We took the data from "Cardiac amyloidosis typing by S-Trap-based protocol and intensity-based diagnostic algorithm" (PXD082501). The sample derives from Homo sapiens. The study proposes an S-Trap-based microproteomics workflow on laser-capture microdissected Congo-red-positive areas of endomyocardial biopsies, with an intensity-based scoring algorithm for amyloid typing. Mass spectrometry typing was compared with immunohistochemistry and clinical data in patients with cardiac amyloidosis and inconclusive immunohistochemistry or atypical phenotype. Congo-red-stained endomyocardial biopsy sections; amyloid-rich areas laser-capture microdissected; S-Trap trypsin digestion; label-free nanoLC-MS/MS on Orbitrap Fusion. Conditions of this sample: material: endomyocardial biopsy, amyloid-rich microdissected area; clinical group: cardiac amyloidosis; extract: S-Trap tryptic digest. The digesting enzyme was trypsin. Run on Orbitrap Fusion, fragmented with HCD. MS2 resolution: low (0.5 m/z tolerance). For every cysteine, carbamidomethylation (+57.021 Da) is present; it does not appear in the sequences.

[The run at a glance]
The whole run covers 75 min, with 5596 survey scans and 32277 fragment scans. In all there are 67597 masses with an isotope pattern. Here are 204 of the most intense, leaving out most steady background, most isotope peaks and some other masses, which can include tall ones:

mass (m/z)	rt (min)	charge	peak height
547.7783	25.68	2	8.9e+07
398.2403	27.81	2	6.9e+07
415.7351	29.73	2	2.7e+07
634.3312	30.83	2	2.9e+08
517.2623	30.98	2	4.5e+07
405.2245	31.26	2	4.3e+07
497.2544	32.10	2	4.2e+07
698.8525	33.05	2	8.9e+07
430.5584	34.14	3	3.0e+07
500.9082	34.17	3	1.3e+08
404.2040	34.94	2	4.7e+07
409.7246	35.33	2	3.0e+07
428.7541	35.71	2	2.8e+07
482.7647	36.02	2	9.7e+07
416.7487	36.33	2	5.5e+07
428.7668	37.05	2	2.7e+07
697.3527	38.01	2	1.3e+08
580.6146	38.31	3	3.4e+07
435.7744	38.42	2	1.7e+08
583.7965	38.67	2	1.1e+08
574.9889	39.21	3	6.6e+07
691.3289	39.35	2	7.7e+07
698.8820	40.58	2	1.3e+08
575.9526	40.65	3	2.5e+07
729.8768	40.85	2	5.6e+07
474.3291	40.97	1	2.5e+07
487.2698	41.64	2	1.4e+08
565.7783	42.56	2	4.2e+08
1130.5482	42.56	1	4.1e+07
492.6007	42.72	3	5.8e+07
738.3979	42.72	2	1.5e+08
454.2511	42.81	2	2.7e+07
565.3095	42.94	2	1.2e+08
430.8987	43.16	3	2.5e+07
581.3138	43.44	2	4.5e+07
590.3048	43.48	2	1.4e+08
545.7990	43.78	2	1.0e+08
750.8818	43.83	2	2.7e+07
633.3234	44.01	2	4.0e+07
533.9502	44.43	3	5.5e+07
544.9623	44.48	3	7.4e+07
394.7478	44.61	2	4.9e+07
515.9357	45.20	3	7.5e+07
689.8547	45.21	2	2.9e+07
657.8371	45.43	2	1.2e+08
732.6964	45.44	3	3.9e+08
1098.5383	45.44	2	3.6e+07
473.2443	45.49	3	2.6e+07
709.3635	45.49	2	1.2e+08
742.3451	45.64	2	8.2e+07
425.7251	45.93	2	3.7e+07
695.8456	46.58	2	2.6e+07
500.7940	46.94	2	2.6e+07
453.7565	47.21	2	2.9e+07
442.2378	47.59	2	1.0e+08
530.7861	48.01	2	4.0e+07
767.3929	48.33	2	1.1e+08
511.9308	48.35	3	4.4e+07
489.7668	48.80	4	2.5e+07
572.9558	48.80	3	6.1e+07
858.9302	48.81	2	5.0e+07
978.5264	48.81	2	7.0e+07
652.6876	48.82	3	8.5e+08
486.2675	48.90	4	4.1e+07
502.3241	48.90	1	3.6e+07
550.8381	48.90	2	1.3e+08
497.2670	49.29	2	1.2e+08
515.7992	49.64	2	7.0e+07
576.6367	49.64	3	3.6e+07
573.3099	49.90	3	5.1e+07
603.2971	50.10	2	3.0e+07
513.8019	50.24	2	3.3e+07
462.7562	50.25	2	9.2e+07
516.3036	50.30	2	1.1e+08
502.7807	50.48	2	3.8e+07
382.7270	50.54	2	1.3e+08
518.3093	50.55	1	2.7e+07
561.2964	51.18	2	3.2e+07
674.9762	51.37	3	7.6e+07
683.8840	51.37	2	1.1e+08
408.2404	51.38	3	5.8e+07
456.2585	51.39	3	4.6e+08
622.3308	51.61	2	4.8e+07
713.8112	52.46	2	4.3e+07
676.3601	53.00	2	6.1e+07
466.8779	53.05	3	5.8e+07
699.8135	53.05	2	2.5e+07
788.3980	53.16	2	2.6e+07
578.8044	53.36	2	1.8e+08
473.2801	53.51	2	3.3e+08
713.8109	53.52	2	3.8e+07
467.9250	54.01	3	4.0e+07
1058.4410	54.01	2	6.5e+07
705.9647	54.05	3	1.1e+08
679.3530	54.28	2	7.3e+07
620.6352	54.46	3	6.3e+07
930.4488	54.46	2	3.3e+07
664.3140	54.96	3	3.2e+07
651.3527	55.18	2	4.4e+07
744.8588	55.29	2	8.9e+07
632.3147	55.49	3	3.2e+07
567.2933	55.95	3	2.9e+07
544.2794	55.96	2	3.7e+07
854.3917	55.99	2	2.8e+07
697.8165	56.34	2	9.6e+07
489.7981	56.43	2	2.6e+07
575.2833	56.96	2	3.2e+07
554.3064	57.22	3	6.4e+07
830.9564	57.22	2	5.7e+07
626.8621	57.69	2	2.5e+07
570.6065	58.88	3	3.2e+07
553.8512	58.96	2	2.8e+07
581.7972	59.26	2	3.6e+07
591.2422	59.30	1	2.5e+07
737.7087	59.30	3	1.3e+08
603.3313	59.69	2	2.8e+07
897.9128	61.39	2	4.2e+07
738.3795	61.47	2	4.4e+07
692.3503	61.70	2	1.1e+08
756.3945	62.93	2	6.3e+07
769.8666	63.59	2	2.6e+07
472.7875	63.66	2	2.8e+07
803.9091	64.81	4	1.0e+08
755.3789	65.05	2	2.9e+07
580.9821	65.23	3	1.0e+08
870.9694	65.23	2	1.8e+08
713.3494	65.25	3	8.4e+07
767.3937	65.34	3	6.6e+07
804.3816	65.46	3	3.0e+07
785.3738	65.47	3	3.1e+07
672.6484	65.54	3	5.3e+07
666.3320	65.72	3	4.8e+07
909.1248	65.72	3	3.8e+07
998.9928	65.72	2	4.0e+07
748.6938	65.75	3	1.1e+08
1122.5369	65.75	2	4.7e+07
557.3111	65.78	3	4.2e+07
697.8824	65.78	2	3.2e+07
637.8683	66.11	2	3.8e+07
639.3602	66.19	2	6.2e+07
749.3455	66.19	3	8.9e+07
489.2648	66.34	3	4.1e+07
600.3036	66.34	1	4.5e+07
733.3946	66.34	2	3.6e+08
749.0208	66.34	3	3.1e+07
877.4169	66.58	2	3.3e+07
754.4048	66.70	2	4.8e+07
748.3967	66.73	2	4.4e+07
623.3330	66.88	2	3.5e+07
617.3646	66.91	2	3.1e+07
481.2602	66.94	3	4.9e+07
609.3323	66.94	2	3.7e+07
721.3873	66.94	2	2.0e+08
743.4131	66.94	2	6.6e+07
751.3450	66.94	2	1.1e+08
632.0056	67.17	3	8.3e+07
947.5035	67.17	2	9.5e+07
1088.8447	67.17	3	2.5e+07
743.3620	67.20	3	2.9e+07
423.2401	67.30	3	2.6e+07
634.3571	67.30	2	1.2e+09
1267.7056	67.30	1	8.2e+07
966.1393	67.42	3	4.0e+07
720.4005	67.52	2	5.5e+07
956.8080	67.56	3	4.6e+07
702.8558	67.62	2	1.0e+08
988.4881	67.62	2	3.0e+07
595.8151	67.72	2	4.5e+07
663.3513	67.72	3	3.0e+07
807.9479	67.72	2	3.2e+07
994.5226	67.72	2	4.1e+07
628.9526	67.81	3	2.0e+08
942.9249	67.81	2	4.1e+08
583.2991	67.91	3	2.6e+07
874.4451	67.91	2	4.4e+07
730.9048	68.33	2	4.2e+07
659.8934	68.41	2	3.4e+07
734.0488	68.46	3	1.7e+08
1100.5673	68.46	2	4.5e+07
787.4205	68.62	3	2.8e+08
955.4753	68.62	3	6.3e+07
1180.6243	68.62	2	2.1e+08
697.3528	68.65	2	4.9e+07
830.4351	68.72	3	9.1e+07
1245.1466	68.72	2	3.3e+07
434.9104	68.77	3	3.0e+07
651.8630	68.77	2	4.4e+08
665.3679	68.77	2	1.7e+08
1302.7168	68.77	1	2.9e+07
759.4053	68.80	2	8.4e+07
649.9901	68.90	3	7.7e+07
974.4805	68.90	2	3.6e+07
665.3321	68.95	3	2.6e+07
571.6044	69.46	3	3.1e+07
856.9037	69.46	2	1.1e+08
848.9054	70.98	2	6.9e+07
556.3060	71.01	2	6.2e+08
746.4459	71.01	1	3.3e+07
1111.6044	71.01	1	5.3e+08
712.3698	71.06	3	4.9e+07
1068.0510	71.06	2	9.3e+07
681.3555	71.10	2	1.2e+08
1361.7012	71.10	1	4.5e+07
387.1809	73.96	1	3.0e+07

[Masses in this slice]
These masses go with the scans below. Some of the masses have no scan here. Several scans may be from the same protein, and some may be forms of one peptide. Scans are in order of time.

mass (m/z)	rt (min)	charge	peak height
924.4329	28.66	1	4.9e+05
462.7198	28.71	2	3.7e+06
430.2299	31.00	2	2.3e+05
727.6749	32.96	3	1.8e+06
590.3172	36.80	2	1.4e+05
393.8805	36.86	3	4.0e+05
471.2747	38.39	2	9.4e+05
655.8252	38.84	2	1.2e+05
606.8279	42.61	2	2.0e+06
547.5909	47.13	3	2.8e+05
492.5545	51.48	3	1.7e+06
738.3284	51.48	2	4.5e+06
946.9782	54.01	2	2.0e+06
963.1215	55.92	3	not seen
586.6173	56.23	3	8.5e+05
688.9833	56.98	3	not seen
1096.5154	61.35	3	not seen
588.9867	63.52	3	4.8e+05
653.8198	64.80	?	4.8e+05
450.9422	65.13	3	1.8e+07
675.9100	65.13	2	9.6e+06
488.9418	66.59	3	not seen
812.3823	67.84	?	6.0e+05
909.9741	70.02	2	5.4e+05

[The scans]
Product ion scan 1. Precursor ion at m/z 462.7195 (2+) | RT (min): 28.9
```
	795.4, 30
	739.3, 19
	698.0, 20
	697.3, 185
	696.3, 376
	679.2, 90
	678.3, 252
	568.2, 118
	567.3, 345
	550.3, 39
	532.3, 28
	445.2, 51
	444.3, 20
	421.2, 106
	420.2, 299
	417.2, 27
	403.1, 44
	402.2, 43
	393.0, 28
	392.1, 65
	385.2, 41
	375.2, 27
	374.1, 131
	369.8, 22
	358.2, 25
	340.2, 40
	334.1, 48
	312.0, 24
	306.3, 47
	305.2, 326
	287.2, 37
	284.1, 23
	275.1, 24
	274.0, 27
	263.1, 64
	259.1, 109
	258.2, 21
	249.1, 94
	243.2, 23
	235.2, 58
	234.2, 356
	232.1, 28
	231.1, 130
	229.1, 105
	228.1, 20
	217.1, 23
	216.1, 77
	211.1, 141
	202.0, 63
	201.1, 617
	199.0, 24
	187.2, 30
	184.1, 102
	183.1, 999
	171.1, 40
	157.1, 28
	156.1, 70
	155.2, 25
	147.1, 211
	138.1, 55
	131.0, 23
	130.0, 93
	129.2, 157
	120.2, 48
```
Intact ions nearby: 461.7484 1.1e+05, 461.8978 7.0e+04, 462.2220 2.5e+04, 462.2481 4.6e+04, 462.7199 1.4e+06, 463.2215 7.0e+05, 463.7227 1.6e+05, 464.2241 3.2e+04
Rank 1: EVEFDASK (99%)
Protein: Myosin light chain 3 (MYL3, P08590)
Assignments:
mz,ion
201.1,a2
696.3,y6
234.2,y2
567.3,y5
305.2,y3
420.2,y4
678.3,y6-H2O
147.1,y1
697.3,y6 isotope
129.2,y1-H2O
211.1,b2-H2O
568.2,y5 isotope
421.2,y4 isotope
229.1,b2
216.1,y2-H2O
120.2,immonium F
402.2,y4-H2O
340.2,b3-H2O
550.3,y5-NH3
287.2,y3-H2O
795.4,y7
358.2,b3
284.1,y5 2+

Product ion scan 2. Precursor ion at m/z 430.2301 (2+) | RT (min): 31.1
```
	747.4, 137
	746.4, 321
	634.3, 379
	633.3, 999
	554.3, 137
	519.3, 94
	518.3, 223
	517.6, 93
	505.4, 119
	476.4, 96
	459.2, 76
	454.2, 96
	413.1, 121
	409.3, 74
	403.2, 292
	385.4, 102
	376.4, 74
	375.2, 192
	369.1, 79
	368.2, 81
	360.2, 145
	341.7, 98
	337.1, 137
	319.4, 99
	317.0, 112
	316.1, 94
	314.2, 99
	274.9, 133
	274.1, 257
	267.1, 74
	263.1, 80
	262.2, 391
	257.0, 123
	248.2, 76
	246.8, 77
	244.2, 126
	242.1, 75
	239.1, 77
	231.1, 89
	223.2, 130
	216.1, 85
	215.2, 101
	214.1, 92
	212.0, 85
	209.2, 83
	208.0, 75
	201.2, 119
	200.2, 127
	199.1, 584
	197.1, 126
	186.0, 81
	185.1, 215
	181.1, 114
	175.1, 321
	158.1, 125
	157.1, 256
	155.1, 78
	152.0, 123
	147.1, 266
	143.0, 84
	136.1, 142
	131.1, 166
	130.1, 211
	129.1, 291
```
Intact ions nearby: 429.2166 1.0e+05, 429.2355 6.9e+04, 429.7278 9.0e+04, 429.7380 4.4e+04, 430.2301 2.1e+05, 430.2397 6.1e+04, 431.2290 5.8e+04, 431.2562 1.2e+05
Rank 1: LIDDEVR (90%)
Assignments:
mz,ion
633.3,y5
199.1,a2
634.3,y5 isotope
175.1,y1
746.4,y6
403.2,y3
274.1,y2
518.3,y4
747.4,y6 isotope
314.2,a3
519.3,y4 isotope
209.2,b2-H2O

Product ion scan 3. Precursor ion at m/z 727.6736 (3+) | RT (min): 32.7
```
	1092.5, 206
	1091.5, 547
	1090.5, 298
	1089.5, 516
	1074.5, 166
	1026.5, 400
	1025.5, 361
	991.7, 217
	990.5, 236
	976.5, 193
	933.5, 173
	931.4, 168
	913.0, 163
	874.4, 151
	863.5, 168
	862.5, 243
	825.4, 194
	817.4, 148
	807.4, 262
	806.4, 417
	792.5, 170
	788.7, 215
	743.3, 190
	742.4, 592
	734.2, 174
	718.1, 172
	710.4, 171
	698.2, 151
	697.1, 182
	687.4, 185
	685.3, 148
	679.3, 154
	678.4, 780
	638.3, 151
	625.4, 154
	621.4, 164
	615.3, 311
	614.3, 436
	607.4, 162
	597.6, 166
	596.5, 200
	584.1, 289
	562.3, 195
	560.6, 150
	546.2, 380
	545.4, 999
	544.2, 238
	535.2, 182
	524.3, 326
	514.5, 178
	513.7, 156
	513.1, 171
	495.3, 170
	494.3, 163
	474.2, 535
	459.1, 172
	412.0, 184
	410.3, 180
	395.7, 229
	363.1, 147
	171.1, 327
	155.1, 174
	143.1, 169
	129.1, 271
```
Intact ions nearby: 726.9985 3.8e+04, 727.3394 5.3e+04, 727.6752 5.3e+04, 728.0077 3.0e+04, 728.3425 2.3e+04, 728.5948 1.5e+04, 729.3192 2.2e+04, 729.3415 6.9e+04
Rank 1: no peptide assigned

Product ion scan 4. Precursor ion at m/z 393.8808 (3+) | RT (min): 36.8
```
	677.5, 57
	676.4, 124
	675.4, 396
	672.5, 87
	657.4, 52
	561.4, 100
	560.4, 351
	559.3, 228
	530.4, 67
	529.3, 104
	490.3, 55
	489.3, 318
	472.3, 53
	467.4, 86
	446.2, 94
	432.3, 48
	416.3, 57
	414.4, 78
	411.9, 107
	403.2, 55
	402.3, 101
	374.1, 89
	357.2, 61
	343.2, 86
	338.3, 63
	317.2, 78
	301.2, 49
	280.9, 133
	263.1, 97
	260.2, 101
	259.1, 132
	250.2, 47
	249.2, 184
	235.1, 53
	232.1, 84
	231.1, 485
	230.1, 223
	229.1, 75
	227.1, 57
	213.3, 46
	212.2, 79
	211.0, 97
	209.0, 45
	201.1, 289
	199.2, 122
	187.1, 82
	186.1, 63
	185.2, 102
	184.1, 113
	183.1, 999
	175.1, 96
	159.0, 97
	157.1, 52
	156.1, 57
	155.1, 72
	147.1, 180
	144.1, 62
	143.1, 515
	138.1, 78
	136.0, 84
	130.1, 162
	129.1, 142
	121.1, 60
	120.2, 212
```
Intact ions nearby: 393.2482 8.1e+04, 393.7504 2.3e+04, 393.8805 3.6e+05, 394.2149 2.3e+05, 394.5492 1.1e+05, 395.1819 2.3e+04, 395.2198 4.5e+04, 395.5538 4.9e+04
Relative to scan 1, the neutral mass is about 255.20 Da heavier. Recurring here: that scan's b2 and y1. Shifted by that mass, divided by the ion's charge: scan 1's y2 to 489.3 (y4 here), y3 to 560.4 (y5 here), y4 to 675.4 (y6 here), y5 2+ to 411.9 (y7 2+ here).
Rank 1: EVEFDASK[+14.0157]IK (85%); something unlisted (15%)
Protein: Myosin light chain 3 (MYL3, P08590)
Assignments:
mz,ion
675.4,y6
560.4,y5
489.3,y4
201.1,a2
120.2,immonium F
147.1,y1
130.1,y1-NH3
280.9,y5 2+
676.4,y6 isotope
411.9,y7 2+
260.2,y2
402.3,y3
561.4,y5 isotope
211.0,b2-H2O
229.1,b2
338.3,y6 2+
490.3,y4 isotope
472.3,y4-NH3
657.4,y6-H2O

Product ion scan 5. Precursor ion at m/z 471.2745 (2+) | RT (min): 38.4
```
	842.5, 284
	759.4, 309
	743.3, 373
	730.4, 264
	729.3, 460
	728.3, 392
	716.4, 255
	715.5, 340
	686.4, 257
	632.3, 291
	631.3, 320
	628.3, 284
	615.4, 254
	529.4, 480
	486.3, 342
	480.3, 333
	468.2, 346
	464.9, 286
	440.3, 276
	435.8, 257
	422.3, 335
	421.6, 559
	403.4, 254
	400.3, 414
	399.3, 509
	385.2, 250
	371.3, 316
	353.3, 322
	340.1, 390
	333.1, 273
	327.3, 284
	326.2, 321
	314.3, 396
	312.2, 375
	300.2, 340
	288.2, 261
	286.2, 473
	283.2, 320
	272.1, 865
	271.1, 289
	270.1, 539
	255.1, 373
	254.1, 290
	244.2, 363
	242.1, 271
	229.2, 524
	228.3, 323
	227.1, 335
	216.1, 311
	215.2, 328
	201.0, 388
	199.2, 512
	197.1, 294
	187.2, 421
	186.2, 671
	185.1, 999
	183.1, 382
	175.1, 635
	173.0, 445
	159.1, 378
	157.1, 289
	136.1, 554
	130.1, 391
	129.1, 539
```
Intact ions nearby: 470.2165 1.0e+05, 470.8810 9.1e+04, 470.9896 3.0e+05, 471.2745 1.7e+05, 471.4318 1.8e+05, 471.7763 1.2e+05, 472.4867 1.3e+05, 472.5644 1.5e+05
Rank 1: no confident match

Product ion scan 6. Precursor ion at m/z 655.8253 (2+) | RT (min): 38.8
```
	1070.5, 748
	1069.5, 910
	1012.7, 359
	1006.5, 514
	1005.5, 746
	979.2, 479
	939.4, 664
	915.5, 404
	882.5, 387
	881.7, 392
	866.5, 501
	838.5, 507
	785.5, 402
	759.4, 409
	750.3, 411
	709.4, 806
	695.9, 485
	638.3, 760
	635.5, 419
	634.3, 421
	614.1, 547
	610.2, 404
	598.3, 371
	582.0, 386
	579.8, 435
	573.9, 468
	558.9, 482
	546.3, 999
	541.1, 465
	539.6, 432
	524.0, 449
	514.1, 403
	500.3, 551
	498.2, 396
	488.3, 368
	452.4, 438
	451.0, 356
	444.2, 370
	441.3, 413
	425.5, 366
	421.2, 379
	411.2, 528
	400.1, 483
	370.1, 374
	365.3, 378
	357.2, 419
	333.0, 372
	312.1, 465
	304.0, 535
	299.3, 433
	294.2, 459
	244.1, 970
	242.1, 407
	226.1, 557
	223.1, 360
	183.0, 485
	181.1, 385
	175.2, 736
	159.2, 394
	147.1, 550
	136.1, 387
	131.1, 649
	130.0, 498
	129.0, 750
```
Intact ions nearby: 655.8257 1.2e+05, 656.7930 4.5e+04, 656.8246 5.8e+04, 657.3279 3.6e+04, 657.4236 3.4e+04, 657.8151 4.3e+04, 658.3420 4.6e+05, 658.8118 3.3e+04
Rank 1: LQGM[+15.9949]QQSDLFK (90%)
Protein: Muscular LMNA-interacting protein (MLIP, Q5VWP3)
Assignments:
mz,ion
1069.5,y9
1070.5,y9 isotope
147.1,y1
294.2,y2
299.3,b3
242.1,b2
1012.7,y8

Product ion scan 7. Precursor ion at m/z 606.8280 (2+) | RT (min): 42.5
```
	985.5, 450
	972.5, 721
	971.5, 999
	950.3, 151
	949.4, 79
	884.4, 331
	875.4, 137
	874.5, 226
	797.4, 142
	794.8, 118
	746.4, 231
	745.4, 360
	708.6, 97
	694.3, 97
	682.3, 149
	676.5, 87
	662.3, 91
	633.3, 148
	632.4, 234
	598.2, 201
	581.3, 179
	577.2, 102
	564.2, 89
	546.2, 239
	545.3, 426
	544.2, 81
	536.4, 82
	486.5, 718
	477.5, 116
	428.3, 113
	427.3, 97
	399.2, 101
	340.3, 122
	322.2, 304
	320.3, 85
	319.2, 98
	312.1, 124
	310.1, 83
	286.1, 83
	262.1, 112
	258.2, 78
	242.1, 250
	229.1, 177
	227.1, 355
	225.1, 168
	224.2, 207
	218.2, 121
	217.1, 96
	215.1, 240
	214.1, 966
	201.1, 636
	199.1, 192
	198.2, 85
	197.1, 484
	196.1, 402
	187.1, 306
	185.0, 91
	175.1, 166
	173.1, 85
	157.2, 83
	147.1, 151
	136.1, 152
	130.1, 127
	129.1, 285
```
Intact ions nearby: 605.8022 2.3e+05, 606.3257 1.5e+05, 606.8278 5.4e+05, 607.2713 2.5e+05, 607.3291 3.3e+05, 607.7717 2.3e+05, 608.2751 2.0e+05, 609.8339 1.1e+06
Rank 1: QLPELSPETAK (99%)
Protein: Isoform 10 of Sorbin and SH3 domain-containing protein 2 (SORBS2, O94875-10)
Assignments:
mz,ion
971.5,y9
214.1,a2
972.5,y9 isotope
486.5,y9 2+
201.1,y2-NH3
545.3,y5
745.4,y7
322.2,b3-NH3
129.1,y1-H2O
242.1,b2
632.4,y6
874.5,y8
224.2,b2-H2O
581.3,b5
147.1,y1
875.4,y8 isotope
218.2,y2
319.2,y3

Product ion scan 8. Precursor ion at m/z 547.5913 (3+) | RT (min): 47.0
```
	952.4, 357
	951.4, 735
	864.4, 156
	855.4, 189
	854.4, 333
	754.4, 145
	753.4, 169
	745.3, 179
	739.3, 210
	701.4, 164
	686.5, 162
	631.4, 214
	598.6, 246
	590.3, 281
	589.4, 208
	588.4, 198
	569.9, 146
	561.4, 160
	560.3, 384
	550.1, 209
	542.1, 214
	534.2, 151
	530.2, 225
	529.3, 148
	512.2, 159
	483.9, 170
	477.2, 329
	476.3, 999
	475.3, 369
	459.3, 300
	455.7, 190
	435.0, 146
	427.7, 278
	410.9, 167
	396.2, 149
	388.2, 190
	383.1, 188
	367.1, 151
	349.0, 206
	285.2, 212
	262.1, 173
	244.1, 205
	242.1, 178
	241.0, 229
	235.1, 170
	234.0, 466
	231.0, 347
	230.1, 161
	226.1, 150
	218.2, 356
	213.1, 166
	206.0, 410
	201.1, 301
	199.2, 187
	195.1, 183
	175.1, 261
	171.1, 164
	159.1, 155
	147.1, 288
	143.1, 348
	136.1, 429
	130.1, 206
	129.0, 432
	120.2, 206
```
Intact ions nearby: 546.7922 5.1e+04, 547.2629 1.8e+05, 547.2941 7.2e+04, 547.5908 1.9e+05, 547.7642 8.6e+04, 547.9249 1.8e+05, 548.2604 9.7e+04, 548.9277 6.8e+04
Rank 1: no reliable match

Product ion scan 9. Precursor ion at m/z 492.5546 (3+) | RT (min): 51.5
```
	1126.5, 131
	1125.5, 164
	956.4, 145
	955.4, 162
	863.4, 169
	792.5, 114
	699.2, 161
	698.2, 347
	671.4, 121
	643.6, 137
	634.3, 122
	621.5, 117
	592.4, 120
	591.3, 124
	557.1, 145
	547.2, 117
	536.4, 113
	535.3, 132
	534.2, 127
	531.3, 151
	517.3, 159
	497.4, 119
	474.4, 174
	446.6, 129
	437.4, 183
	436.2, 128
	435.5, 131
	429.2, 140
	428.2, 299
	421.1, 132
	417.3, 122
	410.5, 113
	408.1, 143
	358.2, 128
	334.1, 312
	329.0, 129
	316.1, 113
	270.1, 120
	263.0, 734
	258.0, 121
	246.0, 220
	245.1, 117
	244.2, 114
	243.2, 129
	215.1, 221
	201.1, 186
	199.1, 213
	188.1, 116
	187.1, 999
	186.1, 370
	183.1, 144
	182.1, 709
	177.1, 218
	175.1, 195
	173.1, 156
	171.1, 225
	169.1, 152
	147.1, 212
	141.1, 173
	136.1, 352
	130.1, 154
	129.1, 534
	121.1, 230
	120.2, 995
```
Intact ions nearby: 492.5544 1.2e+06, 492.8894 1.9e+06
Rank 1: DM[+15.9949]ASNYKELGFQG (99%)
Protein: Myoglobin (MB, P02144)
Assignments:
mz,ion
187.1,y2-NH3
120.2,immonium F
263.0,b2
186.1,y2-H2O
136.1,immonium Y
698.2,b6
334.1,b3
1125.5,b10
955.4,b8
699.2,b6 isotope
408.1,y4
421.1,b4
1126.5,b10 isotope
245.1,b2-H2O
316.1,b3-H2O

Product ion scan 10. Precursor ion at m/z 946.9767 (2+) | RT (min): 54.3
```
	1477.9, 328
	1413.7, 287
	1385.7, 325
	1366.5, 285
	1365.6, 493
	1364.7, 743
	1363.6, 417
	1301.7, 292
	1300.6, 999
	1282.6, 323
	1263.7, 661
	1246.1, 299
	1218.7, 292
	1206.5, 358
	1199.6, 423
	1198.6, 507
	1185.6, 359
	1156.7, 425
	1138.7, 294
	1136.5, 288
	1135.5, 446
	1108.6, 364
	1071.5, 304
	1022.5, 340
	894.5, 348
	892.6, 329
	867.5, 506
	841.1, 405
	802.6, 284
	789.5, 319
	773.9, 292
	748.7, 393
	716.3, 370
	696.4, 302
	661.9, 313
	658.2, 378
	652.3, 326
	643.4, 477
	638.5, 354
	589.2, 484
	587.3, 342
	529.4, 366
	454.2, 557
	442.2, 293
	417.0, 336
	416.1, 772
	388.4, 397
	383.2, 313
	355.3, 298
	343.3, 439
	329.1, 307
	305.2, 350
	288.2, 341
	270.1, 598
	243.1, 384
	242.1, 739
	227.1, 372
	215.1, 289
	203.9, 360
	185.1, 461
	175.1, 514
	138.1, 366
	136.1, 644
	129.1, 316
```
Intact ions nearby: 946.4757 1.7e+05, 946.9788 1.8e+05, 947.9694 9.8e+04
Rank 1: MRQYPGSWAEGTLQLR (98%)
Protein: Synaptotagmin-like protein 4 (SYTL4, Q96C24)
Assignments:
mz,ion
416.1,b3 or y3
1364.7,b12
1263.7,b11
136.1,immonium Y
270.1,b2-H2O or y2-H2O
175.1,y1
1365.6,b12 isotope
388.4,a3
658.2,b5-H2O or y12 2+
716.3,b6-NH3
529.4,y4
1206.5,b10
288.2,y2 or b2
1477.9,y13
802.6,b7-H2O

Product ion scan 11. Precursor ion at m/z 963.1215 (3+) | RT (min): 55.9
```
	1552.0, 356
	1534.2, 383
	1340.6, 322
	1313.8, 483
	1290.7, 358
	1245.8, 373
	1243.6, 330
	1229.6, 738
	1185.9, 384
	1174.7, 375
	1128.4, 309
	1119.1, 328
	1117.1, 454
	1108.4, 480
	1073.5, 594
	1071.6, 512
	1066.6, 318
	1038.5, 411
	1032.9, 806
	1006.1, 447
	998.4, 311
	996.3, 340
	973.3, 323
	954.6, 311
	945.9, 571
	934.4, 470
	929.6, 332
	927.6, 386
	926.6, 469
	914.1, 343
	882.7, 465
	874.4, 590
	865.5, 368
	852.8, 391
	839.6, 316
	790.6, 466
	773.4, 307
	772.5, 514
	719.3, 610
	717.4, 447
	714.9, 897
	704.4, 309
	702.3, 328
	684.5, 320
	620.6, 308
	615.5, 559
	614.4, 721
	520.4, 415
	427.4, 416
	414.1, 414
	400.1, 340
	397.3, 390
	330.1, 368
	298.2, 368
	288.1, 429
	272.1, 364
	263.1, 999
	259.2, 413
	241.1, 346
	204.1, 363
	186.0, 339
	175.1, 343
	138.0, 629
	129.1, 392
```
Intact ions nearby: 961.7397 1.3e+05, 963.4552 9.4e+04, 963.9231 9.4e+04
Rank 1: EEAAVATEAASQN[+0.9840]GEDLENLDDPEKLK (60%); EEAAVATEAASQNGEDLENLDDPEKLK picked at isotope +1 (10%); something unlisted (30%)
Protein: C->U-editing enzyme APOBEC-2 (APOBEC2, Q9Y235), if the peptide is right
Assignments, assuming the first:
mz,ion
614.4,y5
1071.6,y9
1313.8,y11
1108.4,y20 2+
259.2,b2
129.1,y1-H2O
330.1,b3
865.5,y15 2+
929.6,y16 2+
973.3,y17 2+

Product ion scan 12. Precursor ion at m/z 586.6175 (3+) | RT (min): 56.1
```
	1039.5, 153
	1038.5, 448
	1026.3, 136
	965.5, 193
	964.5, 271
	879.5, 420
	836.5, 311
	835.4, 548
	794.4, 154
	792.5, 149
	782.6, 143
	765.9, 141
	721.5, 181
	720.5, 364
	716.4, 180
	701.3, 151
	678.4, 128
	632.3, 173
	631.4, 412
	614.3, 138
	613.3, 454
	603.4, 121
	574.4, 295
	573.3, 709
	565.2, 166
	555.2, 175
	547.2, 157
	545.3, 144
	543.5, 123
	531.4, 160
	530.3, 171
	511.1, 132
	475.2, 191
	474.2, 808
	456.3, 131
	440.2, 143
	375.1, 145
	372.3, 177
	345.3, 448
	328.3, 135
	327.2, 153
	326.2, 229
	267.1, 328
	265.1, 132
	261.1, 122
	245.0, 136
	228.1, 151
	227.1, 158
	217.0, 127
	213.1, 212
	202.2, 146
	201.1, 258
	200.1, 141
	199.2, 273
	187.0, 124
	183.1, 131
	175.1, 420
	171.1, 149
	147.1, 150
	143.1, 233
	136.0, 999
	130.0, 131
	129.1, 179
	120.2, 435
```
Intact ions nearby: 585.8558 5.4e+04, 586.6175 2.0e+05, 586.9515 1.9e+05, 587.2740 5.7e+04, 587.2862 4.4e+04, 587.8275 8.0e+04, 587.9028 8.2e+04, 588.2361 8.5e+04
Rank 1: NK[+14.0157]DTGTYEDFVEGLR (75%); NKD[+14.0157]TGTYEDFVEGLR (10%); something unlisted (15%)
Positional isomers that this scan does not fully resolve.
Protein: Myosin light chain 3 (MYL3, P08590)
Assignments, assuming the first:
mz,ion
136.0,immonium Y
474.2,y4
573.3,y5
835.4,y7
613.3,b6-H2O
345.3,y3
1038.5,b9
120.2,immonium F
175.1,y1
631.4,b6
720.5,y6
836.5,y7 isotope
574.4,y5 isotope
964.5,y8
965.5,y8 isotope
475.2,y4 isotope
721.5,y6 isotope
372.3,b3
632.3,b6 isotope
530.3,b5
794.4,b7
1039.5,b9 isotope
792.5,b14 2+
456.3,y4-H2O or b4-NH3
603.4,a6

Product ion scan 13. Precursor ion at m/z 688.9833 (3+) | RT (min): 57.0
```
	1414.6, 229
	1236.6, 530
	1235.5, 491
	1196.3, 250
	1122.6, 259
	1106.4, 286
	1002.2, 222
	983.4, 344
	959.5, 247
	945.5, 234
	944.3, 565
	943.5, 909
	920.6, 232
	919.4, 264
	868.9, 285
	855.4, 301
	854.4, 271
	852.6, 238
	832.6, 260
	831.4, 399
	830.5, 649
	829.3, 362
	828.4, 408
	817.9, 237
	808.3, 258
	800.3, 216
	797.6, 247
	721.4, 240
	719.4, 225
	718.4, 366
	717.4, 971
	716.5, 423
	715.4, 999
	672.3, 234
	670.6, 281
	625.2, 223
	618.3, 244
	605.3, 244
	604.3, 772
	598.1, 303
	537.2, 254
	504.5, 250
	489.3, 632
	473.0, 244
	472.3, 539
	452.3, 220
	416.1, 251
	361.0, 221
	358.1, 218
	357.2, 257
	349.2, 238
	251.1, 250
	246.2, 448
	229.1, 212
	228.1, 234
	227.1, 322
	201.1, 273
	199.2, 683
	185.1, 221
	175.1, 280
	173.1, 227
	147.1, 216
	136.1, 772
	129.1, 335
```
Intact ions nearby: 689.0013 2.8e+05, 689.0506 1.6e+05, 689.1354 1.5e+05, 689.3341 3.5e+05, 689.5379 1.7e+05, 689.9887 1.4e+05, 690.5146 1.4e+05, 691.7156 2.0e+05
Rank 1: unassigned

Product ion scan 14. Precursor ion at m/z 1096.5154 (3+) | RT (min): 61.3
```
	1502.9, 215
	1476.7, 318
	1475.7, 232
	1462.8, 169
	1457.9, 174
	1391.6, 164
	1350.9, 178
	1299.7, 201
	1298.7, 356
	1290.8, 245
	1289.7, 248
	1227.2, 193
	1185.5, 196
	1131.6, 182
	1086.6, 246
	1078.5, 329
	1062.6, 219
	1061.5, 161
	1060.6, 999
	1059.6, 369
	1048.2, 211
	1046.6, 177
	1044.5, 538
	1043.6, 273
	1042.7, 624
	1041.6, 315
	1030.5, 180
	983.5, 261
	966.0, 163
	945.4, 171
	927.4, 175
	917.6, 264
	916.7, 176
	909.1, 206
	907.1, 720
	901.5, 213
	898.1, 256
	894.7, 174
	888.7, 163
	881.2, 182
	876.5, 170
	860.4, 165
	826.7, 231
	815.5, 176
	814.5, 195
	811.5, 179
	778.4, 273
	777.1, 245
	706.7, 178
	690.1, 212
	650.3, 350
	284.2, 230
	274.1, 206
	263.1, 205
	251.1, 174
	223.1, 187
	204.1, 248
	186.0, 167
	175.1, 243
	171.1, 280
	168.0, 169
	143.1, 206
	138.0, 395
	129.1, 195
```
Rank 1: unknown

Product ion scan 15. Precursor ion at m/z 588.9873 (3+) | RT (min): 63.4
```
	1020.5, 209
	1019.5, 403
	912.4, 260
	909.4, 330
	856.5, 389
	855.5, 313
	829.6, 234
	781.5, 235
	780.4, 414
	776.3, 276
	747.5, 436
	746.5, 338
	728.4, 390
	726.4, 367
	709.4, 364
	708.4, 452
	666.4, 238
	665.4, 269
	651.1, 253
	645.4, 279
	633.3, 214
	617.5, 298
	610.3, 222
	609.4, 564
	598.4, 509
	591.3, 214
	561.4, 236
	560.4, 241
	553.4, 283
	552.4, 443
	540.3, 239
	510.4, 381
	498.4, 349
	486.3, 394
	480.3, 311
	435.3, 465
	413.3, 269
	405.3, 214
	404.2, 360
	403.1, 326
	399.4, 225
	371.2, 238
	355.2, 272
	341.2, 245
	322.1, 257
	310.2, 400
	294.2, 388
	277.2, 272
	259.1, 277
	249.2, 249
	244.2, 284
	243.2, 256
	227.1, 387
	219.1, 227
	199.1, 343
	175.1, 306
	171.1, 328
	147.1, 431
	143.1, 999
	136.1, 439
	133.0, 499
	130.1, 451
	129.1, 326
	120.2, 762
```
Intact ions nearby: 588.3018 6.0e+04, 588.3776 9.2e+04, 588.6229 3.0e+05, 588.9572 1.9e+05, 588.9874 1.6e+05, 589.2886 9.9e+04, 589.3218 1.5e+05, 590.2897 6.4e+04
Rank 1: IKIE[+14.0157]FTPEQIEEFK (75%); IK[+14.0157]IEFTPEQIEEFK (10%); something unlisted (15%)
Positional isomers that this scan does not fully resolve.
Protein: Myosin light chain 3 (MYL3, P08590)
Assignments, assuming the first:
mz,ion
120.2,immonium F
552.4,y4
147.1,y1
1019.5,y8
728.4,b6-H2O
294.2,y2
510.4,y8 2+
498.4,b4
746.5,b6
129.1,y1-H2O
480.3,b4-H2O
645.4,b5
776.3,y6-NH3
355.2,b3
665.4,y5
413.3,b7-H2O 2+
1020.5,y8 isotope

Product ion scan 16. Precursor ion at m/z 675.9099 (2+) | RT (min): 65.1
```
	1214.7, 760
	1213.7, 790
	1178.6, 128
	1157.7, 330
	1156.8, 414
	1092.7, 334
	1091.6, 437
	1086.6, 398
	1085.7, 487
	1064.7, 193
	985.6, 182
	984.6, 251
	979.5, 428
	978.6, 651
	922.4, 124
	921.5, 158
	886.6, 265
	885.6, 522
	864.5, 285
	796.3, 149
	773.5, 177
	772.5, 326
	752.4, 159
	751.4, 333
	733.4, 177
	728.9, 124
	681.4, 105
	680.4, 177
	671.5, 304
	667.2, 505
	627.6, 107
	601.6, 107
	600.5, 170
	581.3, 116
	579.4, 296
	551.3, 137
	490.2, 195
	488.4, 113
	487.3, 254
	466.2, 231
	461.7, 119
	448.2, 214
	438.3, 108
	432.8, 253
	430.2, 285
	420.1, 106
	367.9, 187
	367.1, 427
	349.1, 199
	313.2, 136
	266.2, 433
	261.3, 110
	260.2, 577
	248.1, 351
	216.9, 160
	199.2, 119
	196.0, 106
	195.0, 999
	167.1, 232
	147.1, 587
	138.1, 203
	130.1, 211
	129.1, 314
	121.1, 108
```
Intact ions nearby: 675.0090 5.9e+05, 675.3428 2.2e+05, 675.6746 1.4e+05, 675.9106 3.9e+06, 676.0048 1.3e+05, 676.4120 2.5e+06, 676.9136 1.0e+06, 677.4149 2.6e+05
Rank 1: HGATVLTALGGILK (99%)
Protein: Myoglobin (MB, P02144)
Assignments:
mz,ion
195.0,b2
1213.7,y13
1214.7,y13 isotope
978.6,b11
147.1,y1
260.2,y2
885.6,y9
667.2,parent-H2O 2+
1085.7,y11
1091.6,b12
266.2,b3
979.5,b11 isotope
367.1,b4
1156.8,y12
1086.6,y11 isotope
248.1,b3-H2O
1092.7,b12 isotope
751.4,b8
1157.7,y12 isotope
772.5,y8
129.1,y1-H2O
671.5,y7
579.4,b6
430.2,y4
864.5,b9
886.6,y9 isotope
487.3,y5
432.8,b9 2+
984.6,y10
167.1,a2
466.2,b5
448.2,b5-H2O
349.1,b4-H2O
985.6,y10 isotope
733.4,b8-H2O
773.5,y8 isotope
680.4,b7
600.5,y6
752.4,b8 isotope
921.5,b10
551.3,a6
488.4,y5 isotope
438.3,a5

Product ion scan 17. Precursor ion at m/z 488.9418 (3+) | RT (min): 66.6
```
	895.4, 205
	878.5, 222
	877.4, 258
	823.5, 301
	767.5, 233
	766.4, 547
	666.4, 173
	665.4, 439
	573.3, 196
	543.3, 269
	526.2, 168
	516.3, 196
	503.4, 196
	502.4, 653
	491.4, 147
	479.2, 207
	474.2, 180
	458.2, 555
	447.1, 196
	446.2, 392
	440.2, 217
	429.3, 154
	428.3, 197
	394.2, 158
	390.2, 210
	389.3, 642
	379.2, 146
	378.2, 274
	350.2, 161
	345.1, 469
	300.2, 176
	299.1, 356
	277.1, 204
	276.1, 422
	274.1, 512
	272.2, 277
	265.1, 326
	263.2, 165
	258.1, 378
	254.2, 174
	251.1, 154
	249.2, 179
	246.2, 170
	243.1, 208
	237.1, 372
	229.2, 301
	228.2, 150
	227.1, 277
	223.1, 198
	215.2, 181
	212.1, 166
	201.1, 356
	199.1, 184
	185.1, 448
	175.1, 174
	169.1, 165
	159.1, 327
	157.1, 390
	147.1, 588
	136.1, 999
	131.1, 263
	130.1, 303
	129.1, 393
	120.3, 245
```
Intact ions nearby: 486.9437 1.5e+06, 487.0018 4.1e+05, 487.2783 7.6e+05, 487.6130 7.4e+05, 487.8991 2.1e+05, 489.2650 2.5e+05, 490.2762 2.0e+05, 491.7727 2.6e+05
Rank 1: QGIFPVSYVEVVK (99%)
Protein: Isoform 10 of Sorbin and SH3 domain-containing protein 2 (SORBS2, O94875-10) (or a close relative)
Assignments:
mz,ion
136.1,immonium Y
147.1,y1
345.1,y3
129.1,y1-H2O
446.2,b4
299.1,b3
823.5,y7
543.3,b5
573.3,y5
474.2,y4
246.2,y2
526.2,b5-NH3

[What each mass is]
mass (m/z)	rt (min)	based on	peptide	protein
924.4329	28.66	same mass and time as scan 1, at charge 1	EVEFDASK	MYL3
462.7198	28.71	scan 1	EVEFDASK	MYL3
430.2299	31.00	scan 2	LIDDEVR	-
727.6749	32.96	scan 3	unassigned	-
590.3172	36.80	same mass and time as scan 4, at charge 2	EVEFDASK[+14.0157]IK	MYL3
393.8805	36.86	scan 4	EVEFDASK[+14.0157]IK	MYL3
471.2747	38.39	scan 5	unassigned	-
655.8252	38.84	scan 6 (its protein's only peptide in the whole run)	LQGM[+15.9949]QQSDLFK	MLIP (rests on one peptide)
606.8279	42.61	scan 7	QLPELSPETAK	SORBS2
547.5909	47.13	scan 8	unassigned	-
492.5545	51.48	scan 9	DM[+15.9949]ASNYKELGFQG	MB
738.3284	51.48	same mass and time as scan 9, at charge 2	DM[+15.9949]ASNYKELGFQG	MB
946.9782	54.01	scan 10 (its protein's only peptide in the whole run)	MRQYPGSWAEGTLQLR	SYTL4 (rests on one peptide)
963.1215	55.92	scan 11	EEAAVATEAASQN[+0.9840]GEDLENLDDPEKLK (uncertain)	APOBEC2, if the peptide is right
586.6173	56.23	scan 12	NK[+14.0157]DTGTYEDFVEGLR (site uncertain)	MYL3
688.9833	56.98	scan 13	unassigned	-
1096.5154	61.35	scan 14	unassigned	-
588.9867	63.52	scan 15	IKIE[+14.0157]FTPEQIEEFK (site uncertain)	MYL3
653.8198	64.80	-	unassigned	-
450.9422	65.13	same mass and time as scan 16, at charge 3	HGATVLTALGGILK	MB
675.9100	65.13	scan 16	HGATVLTALGGILK	MB
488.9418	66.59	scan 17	QGIFPVSYVEVVK	SORBS2 (or a close relative)
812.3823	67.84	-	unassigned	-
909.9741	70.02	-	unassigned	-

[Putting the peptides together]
- Scans 1, 4, 12 and 15: 4 peptides of Myosin light chain 3 (MYL3, P08590). These scans cover residues 34-55 and 124-138 of its 195 residues.
- Scans 7 and 17: 2 peptides of Isoform 10 of Sorbin and SH3 domain-containing protein 2 (SORBS2, O94875-10). These scans cover residues 131-141 and 710-722 of its 824 residues. 1 of the peptides could also come from a close relative.
- Scans 9 and 16: 2 peptides of Myoglobin (MB, P02144). These scans cover residues 65-78 and 142-154 of its 154 residues.